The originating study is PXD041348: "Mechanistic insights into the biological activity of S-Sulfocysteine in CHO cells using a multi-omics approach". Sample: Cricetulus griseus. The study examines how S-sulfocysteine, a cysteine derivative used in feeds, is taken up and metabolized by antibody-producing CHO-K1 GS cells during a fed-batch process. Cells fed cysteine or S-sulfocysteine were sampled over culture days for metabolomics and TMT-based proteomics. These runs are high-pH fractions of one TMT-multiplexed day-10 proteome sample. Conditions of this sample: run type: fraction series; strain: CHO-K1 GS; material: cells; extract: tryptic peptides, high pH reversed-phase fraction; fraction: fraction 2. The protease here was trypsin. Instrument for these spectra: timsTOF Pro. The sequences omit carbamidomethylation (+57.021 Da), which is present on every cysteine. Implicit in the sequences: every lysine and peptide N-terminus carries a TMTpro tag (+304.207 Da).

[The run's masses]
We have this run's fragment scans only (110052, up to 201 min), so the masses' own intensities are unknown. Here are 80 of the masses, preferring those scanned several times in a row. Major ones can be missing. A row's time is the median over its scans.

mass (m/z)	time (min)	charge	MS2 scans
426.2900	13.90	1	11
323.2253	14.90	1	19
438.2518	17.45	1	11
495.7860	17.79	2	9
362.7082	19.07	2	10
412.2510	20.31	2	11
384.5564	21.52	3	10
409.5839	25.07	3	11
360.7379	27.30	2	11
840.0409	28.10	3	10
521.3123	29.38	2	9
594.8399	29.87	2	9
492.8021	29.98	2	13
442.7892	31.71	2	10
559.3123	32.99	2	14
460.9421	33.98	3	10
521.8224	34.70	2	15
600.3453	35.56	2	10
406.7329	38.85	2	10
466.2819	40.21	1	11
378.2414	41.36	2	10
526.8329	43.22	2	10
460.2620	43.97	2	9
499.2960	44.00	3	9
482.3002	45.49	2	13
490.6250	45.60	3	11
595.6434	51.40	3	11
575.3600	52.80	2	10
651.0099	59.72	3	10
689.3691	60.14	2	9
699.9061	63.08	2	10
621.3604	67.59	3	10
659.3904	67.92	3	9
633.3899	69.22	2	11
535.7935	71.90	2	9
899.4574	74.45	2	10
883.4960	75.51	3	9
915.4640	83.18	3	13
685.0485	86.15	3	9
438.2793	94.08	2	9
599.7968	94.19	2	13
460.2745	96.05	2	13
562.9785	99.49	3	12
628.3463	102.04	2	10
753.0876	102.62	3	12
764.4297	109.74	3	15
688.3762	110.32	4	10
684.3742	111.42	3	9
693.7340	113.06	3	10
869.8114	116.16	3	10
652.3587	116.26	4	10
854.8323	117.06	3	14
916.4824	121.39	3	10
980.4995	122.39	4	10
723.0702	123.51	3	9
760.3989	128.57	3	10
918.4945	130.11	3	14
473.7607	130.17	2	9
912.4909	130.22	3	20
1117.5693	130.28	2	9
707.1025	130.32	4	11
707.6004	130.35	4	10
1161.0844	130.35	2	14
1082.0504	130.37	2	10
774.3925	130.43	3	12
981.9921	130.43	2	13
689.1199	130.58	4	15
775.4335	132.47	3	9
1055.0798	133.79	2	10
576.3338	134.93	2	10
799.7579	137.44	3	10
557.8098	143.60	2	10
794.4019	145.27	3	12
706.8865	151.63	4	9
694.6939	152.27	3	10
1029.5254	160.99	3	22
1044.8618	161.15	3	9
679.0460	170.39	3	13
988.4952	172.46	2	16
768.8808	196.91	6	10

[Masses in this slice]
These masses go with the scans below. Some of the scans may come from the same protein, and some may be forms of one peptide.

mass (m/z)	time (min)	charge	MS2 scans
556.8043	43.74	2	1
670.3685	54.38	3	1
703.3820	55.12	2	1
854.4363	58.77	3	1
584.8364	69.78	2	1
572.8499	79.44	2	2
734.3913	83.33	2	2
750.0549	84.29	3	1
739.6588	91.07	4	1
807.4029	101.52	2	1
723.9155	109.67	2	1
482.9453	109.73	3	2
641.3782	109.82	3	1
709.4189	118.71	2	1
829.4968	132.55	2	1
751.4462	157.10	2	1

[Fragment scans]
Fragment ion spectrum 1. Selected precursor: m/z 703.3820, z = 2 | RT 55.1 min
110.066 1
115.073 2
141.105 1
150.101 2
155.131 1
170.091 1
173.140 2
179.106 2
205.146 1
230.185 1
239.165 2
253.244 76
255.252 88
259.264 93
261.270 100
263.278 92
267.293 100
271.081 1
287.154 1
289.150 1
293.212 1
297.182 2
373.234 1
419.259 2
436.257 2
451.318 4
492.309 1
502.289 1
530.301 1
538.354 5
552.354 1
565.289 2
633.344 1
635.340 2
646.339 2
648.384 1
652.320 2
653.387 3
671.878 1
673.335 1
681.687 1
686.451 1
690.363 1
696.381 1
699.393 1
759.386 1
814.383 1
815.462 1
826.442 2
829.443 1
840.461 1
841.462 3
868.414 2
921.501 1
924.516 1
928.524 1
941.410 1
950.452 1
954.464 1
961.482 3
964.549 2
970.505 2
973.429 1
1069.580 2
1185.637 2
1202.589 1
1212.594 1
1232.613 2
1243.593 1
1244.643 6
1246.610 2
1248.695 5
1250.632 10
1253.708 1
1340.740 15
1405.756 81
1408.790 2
Ranking:
- MESTDSK 0.90
Protein: YTH domain-containing family protein (Ythdc1, A0A8C2LB14)
Matched peaks: 436.257 = b1; 451.318 = y1; 538.354 = y2; 565.289 = b2; 652.320 = b3; 653.387 = y3; 841.462 = y5; 868.414 = b5; 970.505 = y6; 1405.756 = precursor

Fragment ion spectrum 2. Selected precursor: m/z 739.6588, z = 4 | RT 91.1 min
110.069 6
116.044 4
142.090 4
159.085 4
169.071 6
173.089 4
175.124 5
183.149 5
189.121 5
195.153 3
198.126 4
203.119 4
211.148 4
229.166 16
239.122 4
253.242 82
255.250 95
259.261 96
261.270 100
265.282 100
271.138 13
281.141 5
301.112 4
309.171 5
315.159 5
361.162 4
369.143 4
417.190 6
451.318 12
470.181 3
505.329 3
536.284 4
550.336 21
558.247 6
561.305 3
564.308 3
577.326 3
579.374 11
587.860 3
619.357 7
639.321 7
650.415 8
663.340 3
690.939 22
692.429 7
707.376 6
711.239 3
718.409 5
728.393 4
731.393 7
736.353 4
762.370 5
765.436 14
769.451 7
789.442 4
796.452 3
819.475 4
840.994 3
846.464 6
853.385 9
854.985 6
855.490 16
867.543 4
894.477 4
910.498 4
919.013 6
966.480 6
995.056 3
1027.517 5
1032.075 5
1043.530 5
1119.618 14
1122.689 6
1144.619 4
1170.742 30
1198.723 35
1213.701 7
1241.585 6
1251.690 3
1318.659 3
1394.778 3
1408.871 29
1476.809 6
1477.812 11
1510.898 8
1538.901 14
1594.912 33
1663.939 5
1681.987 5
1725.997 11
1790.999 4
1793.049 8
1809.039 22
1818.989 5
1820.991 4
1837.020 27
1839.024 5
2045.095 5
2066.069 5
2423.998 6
Ranking:
- TVNVRPQVPLEGNQPQEDAQK 0.99
Protein: Small ribosomal subunit protein mS23 (Mrps23, G3H1E0)
Matched peaks: 301.112 = int. EGN; 451.318 = y1; 505.329 = b2; 550.336 = b7++; 579.374 = y2; 650.415 = y3; 765.436 = y4; 769.451 = b11++; 789.442 = b12-NH3++; 846.464 = b13-NH3++; 854.985 = b13++; 894.477 = y5; 910.498 = b14-NH3++; 919.013 = b14++; 1144.619 = b18-H2O++; 1198.723 = b8; 1408.871 = b10; 1594.912 = b12; 1818.989 = b14-H2O; 1837.020 = b14; 2045.095 = b16-NH3

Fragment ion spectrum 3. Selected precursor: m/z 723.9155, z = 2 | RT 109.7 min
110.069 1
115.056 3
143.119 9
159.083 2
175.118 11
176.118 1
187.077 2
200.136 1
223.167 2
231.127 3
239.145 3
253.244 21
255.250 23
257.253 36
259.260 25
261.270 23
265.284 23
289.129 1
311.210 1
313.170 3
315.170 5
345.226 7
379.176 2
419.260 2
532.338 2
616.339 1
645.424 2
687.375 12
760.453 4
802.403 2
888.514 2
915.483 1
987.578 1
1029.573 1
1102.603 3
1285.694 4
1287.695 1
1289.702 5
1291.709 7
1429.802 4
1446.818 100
Ranking:
- NLIDAGVDGLR 0.90
Protein: a variant or close relative of Inosine-5'-monophosphate dehydrogenase 2 (IMPDH2, P12269)
Matched peaks: 175.118 = y1; 345.226 = y3; 419.260 = b1; 532.338 = b2; 616.339 = y6; 645.424 = b3; 687.375 = y7; 760.453 = b4; 802.403 = y8; 888.514 = b6; 915.483 = y9; 987.578 = b7; 1102.603 = b8; 1446.818 = precursor

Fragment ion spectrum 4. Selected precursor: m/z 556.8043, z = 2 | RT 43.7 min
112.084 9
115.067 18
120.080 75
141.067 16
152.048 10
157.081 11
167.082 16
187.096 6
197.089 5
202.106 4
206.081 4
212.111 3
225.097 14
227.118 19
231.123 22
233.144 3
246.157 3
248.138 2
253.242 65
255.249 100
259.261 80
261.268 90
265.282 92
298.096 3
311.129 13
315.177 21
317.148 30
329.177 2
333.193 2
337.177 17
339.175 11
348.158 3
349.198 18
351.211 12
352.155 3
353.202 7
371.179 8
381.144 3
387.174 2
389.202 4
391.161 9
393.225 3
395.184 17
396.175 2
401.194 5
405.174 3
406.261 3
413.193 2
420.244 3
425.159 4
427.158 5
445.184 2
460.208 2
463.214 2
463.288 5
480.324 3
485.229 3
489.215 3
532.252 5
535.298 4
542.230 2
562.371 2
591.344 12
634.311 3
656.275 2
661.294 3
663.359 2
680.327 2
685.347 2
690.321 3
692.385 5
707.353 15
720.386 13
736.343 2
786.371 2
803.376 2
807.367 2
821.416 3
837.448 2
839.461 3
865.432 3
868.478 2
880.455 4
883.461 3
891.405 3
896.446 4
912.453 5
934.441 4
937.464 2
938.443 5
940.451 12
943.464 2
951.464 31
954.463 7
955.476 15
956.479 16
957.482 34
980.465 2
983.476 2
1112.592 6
Ranking:
- TGQEFAR 0.90
Protein: KDEL motif-containing protein 1 (H671_2g5847, A0A061IJC9)
Matched peaks: 120.080 = immonium F; 246.157 = y2; 393.225 = y3; 406.261 = b1; 463.288 = b2; 591.344 = b3; 690.321 = y6-NH3; 707.353 = y6; 720.386 = b4

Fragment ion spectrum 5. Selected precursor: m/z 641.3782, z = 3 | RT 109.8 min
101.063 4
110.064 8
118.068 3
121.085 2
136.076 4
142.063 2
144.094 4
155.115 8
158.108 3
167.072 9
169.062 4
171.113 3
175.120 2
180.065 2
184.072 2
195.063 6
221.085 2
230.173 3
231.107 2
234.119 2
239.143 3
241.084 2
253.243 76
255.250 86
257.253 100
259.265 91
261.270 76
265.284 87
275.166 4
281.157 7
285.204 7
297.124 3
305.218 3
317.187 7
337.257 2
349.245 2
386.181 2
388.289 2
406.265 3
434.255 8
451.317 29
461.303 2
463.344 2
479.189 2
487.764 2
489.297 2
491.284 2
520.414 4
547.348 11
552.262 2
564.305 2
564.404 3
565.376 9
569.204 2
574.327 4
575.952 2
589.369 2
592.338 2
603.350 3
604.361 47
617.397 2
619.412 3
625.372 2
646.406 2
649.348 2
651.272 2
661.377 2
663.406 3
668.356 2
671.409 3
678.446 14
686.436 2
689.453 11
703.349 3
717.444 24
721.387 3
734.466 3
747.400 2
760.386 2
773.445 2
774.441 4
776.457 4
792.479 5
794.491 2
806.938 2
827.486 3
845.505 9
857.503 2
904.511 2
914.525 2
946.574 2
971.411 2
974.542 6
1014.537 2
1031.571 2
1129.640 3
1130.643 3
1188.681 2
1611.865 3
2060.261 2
Ranking:
- ELGLQEGVNNLK 0.99
Protein: DnaJ homolog subfamily C member 9 (I79_017689, G3I2P6)
Matched peaks: 406.265 = a1; 434.255 = b1; 451.317 = y1; 547.348 = b2; 564.404 = y2; 603.350 = y8++; 604.361 = b3; 678.446 = y3; 689.453 = a4; 717.444 = b4; 792.479 = y4; 827.486 = b5-H2O; 845.505 = b5; 974.542 = b6; 1014.537 = b7-NH3; 1031.571 = b7; 1130.643 = b8

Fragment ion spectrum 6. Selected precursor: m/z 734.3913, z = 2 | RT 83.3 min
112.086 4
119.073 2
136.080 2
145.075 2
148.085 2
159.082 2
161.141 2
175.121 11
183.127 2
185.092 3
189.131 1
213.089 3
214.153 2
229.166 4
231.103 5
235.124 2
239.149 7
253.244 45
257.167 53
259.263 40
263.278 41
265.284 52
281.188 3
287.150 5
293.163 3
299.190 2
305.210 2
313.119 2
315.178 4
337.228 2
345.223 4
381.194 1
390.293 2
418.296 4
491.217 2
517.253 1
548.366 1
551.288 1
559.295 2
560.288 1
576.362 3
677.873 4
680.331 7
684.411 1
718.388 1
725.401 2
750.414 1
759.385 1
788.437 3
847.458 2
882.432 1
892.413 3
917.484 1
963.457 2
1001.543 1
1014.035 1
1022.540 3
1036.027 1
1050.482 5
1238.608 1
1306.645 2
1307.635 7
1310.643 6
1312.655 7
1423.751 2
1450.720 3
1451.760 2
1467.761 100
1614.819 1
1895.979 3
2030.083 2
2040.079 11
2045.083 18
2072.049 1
Ranking:
- ISAPDEQFTR 0.90
Protein: KDEL motif-containing protein 1 (H671_2g5847, A0A061IJC9)
Matched peaks: 112.086 = immonium R-NH3; 175.121 = y1; 305.210 = intact tag; 418.296 = b1; 548.366 = a3; 551.288 = y4; 576.362 = b3; 680.331 = y5; 788.437 = b5; 892.413 = y7; 917.484 = b6; 963.457 = y8; 1050.482 = y9; 1467.761 = precursor

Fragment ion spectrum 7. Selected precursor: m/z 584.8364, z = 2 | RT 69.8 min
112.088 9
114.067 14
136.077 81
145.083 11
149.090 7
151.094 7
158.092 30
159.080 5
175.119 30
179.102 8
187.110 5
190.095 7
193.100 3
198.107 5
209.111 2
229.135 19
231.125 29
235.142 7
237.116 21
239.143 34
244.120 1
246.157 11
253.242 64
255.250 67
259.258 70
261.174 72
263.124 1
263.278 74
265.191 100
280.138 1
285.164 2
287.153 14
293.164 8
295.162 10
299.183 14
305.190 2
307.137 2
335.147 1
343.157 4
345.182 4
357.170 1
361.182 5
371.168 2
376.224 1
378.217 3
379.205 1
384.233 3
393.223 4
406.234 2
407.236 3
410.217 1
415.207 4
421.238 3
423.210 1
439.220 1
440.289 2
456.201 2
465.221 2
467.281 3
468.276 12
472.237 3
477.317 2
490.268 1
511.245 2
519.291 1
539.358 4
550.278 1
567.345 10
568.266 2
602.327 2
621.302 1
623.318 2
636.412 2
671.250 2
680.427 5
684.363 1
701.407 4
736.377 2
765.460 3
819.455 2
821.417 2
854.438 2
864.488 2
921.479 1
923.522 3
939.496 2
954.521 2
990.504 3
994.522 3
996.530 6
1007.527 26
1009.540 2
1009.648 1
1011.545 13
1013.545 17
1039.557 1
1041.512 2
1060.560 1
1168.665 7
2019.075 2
Ranking:
- YVLQDAR 0.98
Protein: YTH domain-containing family protein (Ythdc1, A0A8C2LB14)
Matched peaks: 112.088 = immonium R-NH3; 136.077 = immonium Y; 158.092 = y1-NH3; 175.119 = y1; 246.157 = y2; 361.182 = y3; 440.289 = a1; 468.276 = b1; 539.358 = a2; 567.345 = b2; 602.327 = y5; 680.427 = b3; 684.363 = y6-NH3; 701.407 = y6; 923.522 = b5; 1168.665 = precursor

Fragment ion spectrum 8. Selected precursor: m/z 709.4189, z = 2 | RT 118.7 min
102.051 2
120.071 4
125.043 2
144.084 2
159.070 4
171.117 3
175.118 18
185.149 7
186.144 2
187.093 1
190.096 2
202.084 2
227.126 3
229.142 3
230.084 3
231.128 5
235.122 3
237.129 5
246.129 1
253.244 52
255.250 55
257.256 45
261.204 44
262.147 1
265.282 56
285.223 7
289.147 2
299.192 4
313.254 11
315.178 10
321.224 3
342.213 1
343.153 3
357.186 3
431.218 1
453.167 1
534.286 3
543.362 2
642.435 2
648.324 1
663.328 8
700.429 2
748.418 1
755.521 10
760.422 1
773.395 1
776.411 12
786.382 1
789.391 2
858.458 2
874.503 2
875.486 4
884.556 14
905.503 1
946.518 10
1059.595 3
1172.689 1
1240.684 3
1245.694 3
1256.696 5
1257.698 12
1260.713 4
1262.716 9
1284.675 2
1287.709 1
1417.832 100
Ranking:
- NDELVAIIAR 0.99
Protein: Inosine-5'-monophosphate dehydrogenase 2 (IMPDH2, P12269)
Matched peaks: 175.118 = y1; 342.213 = y3-NH3; 534.286 = b2; 543.362 = y5; 642.435 = y6; 663.328 = b3; 748.418 = a4; 755.521 = y7; 776.411 = b4; 858.458 = b5-NH3; 875.486 = b5; 884.556 = y8; 946.518 = b6; 1059.595 = b7; 1172.689 = b8; 1417.832 = precursor

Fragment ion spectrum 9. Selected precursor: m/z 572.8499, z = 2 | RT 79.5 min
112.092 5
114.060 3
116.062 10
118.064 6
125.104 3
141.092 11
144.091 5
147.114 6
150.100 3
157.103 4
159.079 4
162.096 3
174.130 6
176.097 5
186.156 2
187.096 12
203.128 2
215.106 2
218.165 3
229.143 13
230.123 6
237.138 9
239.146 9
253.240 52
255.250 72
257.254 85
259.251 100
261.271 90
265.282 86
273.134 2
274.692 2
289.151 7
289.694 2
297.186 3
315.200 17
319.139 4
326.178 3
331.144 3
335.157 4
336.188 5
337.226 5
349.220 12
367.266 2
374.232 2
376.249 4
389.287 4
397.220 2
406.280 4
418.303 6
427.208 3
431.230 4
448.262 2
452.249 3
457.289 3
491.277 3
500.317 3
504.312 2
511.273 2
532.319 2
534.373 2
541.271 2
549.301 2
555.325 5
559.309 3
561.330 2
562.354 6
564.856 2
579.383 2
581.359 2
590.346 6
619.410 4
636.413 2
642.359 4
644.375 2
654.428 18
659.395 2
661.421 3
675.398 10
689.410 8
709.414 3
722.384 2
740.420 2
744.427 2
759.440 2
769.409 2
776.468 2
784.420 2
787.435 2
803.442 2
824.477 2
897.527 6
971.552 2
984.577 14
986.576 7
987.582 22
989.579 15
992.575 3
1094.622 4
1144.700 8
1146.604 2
Ranking:
- ADVVLPAR 0.85
Protein: KDEL motif-containing protein 1 (H671_2g5847, A0A061IJC9)
Matched peaks: 326.178 = y3-NH3; 376.249 = b1; 491.277 = b2; 562.354 = a3; 590.346 = b3; 654.428 = y6; 661.421 = a4; 689.410 = b4; 1144.700 = precursor

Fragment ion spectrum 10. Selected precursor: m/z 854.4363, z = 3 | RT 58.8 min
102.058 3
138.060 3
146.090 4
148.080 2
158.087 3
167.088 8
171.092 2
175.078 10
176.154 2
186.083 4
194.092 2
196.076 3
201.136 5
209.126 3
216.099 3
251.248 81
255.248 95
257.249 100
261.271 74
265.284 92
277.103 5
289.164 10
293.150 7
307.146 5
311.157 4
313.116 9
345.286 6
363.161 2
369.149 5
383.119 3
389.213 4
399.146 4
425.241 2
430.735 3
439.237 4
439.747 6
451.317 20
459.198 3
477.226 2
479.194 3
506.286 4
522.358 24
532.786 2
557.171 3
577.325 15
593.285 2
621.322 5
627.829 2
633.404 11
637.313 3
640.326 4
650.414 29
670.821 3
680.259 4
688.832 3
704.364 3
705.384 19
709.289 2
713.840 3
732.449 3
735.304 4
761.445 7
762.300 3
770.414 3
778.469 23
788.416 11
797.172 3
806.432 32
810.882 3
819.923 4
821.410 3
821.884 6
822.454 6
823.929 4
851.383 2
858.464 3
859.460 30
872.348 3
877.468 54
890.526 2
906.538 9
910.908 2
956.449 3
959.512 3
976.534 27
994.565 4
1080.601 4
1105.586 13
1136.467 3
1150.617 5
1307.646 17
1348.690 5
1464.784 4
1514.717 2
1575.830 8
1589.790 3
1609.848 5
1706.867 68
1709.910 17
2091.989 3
Ranking:
- NSAQTAVEDSSSSSQQQAK 0.99
Protein: Probable ATP-dependent RNA helicase DDX20 (Ddx20, A0A8C2QHV1)
Matched peaks: 451.317 = y1; 506.286 = b2; 522.358 = y2; 577.325 = b3; 627.829 = y9++; 650.414 = y3; 705.384 = b4; 761.445 = y4-NH3; 778.469 = y4; 788.416 = b5-H2O; 806.432 = b5; 859.460 = b6-H2O; 877.468 = b6; 906.538 = y5; 959.512 = b7-NH3; 976.534 = b7; 1080.601 = y7; 1105.586 = b8; 1150.617 = y8-NH3; 1307.646 = b10

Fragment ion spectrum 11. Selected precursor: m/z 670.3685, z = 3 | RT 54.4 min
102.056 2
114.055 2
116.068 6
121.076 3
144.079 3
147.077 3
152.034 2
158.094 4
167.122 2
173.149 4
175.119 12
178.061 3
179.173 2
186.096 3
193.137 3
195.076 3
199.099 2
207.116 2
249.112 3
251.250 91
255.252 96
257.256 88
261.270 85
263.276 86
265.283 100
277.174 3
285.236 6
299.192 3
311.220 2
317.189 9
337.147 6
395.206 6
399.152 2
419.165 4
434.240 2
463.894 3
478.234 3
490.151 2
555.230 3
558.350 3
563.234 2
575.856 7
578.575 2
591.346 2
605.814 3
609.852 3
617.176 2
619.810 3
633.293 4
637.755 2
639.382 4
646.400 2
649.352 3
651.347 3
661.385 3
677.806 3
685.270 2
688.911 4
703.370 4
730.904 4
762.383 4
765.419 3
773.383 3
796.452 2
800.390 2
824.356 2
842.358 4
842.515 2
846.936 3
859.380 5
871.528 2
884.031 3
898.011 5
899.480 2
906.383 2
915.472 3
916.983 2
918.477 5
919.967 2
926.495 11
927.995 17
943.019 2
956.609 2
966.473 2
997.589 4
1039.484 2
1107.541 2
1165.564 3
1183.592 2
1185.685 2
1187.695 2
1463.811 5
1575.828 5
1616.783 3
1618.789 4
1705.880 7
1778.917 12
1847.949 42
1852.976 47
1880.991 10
Ranking:
- EGLNKPESNEQR 0.90
Protein: Actin-related protein 8 (Actr8, G3GUU0)
Matched peaks: 102.056 = immonium E; 158.094 = y1-NH3; 175.119 = y1; 575.856 = b5++; 633.293 = y5; 688.911 = b7++; 703.370 = y9++; 842.358 = y7-NH3; 859.380 = y7; 1463.811 = b8; 1575.828 = y11

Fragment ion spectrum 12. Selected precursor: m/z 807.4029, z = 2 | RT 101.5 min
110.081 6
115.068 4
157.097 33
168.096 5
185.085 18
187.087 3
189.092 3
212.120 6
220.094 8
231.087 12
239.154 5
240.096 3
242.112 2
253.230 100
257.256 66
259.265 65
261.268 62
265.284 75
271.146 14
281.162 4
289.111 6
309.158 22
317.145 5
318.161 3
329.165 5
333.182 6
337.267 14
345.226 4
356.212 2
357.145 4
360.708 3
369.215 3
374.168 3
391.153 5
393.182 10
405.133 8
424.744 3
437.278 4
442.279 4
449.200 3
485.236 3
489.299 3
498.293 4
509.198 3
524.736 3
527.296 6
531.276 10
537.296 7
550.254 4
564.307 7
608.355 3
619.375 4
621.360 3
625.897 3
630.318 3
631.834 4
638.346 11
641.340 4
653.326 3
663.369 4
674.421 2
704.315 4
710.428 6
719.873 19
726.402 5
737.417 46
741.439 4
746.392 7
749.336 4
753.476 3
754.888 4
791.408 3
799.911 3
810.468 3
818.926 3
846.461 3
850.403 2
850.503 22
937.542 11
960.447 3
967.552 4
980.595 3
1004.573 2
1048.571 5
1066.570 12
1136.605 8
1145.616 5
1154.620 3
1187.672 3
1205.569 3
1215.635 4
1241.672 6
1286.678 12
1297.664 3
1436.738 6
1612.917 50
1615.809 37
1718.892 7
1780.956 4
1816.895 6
Ranking:
- MTTVLSESSGPSN 0.90
Protein: Phospholipid transfer protein C2CD2L isoform X1 (C2cd2l, A0A9J7FXV9)
Matched peaks: 220.094 = y2; 317.145 = y3; 357.145 = y4-NH3; 374.168 = y4; 537.296 = b2; 638.346 = b3; 737.417 = b4; 850.503 = b5; 937.542 = b6; 1048.571 = b7-H2O; 1066.570 = b7; 1297.664 = b10

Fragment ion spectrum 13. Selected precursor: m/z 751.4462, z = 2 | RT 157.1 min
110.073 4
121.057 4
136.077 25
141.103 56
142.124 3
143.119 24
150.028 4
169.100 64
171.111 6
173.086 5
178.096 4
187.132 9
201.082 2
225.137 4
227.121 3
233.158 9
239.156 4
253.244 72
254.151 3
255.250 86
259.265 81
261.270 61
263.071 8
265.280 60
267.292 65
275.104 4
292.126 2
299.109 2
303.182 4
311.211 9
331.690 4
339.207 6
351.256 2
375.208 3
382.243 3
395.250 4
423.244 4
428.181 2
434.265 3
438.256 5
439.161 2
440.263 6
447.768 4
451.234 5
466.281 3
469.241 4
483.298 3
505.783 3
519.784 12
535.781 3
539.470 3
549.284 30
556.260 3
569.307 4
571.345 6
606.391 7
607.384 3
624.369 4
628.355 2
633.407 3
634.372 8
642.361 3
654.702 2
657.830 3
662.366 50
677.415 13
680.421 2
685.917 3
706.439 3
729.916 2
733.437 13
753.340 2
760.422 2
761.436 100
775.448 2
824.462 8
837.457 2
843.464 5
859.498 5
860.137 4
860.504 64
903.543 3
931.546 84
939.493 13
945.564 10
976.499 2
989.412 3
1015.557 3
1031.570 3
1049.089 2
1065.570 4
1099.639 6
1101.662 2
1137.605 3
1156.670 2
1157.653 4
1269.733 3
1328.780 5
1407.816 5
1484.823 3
Ranking:
- EDLVVAPAGITL 0.99
Protein: Inosine-5'-monophosphate dehydrogenase 2 (IMPDH2, P12269)
Matched peaks: 434.265 = b1; 549.284 = b2; 571.345 = y6; 624.369 = y7-H2O; 634.372 = a3; 662.366 = b3; 733.437 = a4; 761.436 = b4; 860.504 = b5; 903.543 = a6; 931.546 = b6; 1099.639 = b8; 1156.670 = b9; 1269.733 = b10

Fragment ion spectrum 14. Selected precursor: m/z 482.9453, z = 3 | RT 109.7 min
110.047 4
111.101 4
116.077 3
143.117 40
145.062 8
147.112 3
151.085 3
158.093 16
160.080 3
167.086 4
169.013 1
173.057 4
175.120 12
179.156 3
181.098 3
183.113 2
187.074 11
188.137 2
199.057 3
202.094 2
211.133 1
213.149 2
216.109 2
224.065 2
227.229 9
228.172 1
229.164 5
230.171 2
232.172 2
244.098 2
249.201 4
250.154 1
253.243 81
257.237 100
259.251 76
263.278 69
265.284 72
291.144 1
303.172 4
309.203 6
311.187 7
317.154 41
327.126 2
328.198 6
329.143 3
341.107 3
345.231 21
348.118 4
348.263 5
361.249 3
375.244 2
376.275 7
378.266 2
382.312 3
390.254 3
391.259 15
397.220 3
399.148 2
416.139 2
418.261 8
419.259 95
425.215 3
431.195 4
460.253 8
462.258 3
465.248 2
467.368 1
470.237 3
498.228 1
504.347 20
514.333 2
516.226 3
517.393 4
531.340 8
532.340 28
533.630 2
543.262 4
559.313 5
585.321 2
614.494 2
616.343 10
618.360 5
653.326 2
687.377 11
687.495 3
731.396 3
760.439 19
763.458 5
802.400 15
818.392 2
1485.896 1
Same neutral mass as scan 3, in a different charge state and at about the same time. The peaks in common include that scan's b1, b2, b4, y1, y3, y6, y7 and y8.
Ranking:
- NLIDAGVDGLR 0.99
Protein: a variant or close relative of Inosine-5'-monophosphate dehydrogenase 2 (IMPDH2, P12269)
Matched peaks: 158.093 = y1-NH3; 175.120 = y1; 328.198 = y3-NH3; 329.143 = int. GVDG; 345.231 = y3; 391.259 = a1; 419.259 = b1; 460.253 = y4; 504.347 = a2; 514.333 = b2-H2O; 532.340 = b2; 559.313 = y5; 616.343 = y6; 687.377 = y7; 760.439 = b4; 802.400 = y8

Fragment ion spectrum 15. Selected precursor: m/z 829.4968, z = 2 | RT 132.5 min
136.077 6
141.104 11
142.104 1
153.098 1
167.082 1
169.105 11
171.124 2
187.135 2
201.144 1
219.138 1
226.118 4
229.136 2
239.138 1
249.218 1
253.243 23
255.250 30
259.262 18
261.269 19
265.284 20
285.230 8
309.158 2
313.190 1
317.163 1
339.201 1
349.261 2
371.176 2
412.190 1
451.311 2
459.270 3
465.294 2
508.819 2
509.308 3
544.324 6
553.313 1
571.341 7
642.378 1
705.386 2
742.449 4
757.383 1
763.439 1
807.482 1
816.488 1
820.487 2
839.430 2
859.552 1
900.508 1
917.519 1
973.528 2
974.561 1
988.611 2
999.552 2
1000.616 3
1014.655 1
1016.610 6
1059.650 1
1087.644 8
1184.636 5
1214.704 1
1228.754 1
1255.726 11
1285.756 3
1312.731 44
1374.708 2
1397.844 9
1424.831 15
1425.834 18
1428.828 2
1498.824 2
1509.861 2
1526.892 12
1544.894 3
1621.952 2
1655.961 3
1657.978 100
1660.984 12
Compared with scan 13, this peptide measures about 156.10 Da heavier. The peaks in common include that scan's y6. Shifted by that mass: scan 13's b2 to 705.386 (b3 here), b5 to 1016.610 (b6 here), b6 to 1087.644 (b7 here), b8 to 1255.726 (b9 here), b10 to 1425.834 (b11 here).
Ranking:
- REDLVVAPAGITL 0.99
Protein: Inosine-5'-monophosphate dehydrogenase 2 (IMPDH2, P12269)
Matched peaks: 226.118 = int. PAG; 339.201 = int. VAPA; 544.324 = b7++; 571.341 = y6; 642.378 = y7; 705.386 = b3; 820.487 = precursor-H2O++; 900.508 = b5-NH3; 988.611 = a6; 1016.610 = b6; 1059.650 = a7; 1087.644 = b7; 1255.726 = b9; 1312.731 = b10; 1397.844 = a11; 1425.834 = b11; 1509.861 = b12-NH3; 1526.892 = b12; 1657.978 = precursor

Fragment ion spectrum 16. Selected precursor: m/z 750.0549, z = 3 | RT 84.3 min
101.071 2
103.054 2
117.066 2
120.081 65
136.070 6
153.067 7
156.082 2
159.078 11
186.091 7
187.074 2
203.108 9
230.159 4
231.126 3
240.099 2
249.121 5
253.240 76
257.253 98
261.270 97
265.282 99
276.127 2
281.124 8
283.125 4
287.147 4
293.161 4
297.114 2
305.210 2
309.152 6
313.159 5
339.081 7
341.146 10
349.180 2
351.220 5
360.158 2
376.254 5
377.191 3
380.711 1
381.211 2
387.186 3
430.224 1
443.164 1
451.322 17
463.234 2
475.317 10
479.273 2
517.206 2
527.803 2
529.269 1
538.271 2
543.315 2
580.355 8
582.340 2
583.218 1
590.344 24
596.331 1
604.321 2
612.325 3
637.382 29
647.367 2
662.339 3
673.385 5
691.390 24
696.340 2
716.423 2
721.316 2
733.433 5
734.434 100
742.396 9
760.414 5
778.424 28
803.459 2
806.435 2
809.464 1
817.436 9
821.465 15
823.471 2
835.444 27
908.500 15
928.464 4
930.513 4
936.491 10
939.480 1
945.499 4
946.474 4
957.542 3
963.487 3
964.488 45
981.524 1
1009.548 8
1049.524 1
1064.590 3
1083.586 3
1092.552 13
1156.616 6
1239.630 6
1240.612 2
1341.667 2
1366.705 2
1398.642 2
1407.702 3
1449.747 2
Ranking:
- AVDTSGEQFTSSPGEK 0.99
Protein: KDEL motif-containing protein 1 (H671_2g5847, A0A061IJC9)
Matched peaks: 101.071 = immonium Q; 120.081 = immonium F; 249.121 = int. FT; 376.254 = b1; 451.322 = y1; 475.317 = b2; 580.355 = y2; 590.344 = b3; 637.382 = y3; 673.385 = b4-H2O; 691.390 = b4; 716.423 = y4-H2O; 734.434 = y4; 760.414 = b5-H2O; 778.424 = b5; 803.459 = y5-H2O; 817.436 = b6-H2O; 821.465 = y5; 835.444 = b6; 908.500 = y6; 936.491 = a7; 946.474 = b7-H2O; 964.488 = b7; 1009.548 = y7; 1092.552 = b8; 1156.616 = y8; 1239.630 = b9

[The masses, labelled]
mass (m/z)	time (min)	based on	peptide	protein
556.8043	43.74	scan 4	TGQEFAR	KDEL motif-containing protein 1 (A0A061IJC9)
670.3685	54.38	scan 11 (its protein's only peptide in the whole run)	EGLNKPESNEQR	Actr8 (rests on one peptide)
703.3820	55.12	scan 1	MESTDSK	Ythdc1
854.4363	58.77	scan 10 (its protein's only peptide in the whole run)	NSAQTAVEDSSSSSQQQAK	Ddx20 (rests on one peptide)
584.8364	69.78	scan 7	YVLQDAR	Ythdc1
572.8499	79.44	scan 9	ADVVLPAR	KDEL motif-containing protein 1 (A0A061IJC9)
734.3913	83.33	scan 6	ISAPDEQFTR	KDEL motif-containing protein 1 (A0A061IJC9)
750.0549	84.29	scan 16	AVDTSGEQFTSSPGEK	KDEL motif-containing protein 1 (A0A061IJC9)
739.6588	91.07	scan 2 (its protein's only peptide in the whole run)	TVNVRPQVPLEGNQPQEDAQK	Mrps23 (rests on one peptide)
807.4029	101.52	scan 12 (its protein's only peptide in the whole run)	MTTVLSESSGPSN	C2cd2l (rests on one peptide)
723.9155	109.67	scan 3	NLIDAGVDGLR	a variant or close relative of IMPDH2
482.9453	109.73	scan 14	NLIDAGVDGLR	a variant or close relative of IMPDH2
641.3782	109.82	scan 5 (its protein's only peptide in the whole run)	ELGLQEGVNNLK	DnaJ homolog subfamily C member 9 (G3I2P6) (rests on one peptide)
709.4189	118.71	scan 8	NDELVAIIAR	IMPDH2
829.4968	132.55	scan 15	REDLVVAPAGITL	IMPDH2
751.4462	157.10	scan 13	EDLVVAPAGITL	IMPDH2

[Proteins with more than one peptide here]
- Scans 1 and 7: 2 peptides of YTH domain-containing family protein (Ythdc1, A0A8C2LB14). These scans cover residues 52-58 and 350-356 of its 733 residues.
- Scans 3, 8, 13, 14 and 15: 4 peptides of Inosine-5'-monophosphate dehydrogenase 2 (IMPDH2, P12269) or of its close relatives.
- Scans 4, 6, 9 and 16: 4 peptides of KDEL motif-containing protein 1 (H671_2g5847, A0A061IJC9). These scans cover residues 41-48, 54-69, 75-84 and 438-444 of its 951 residues.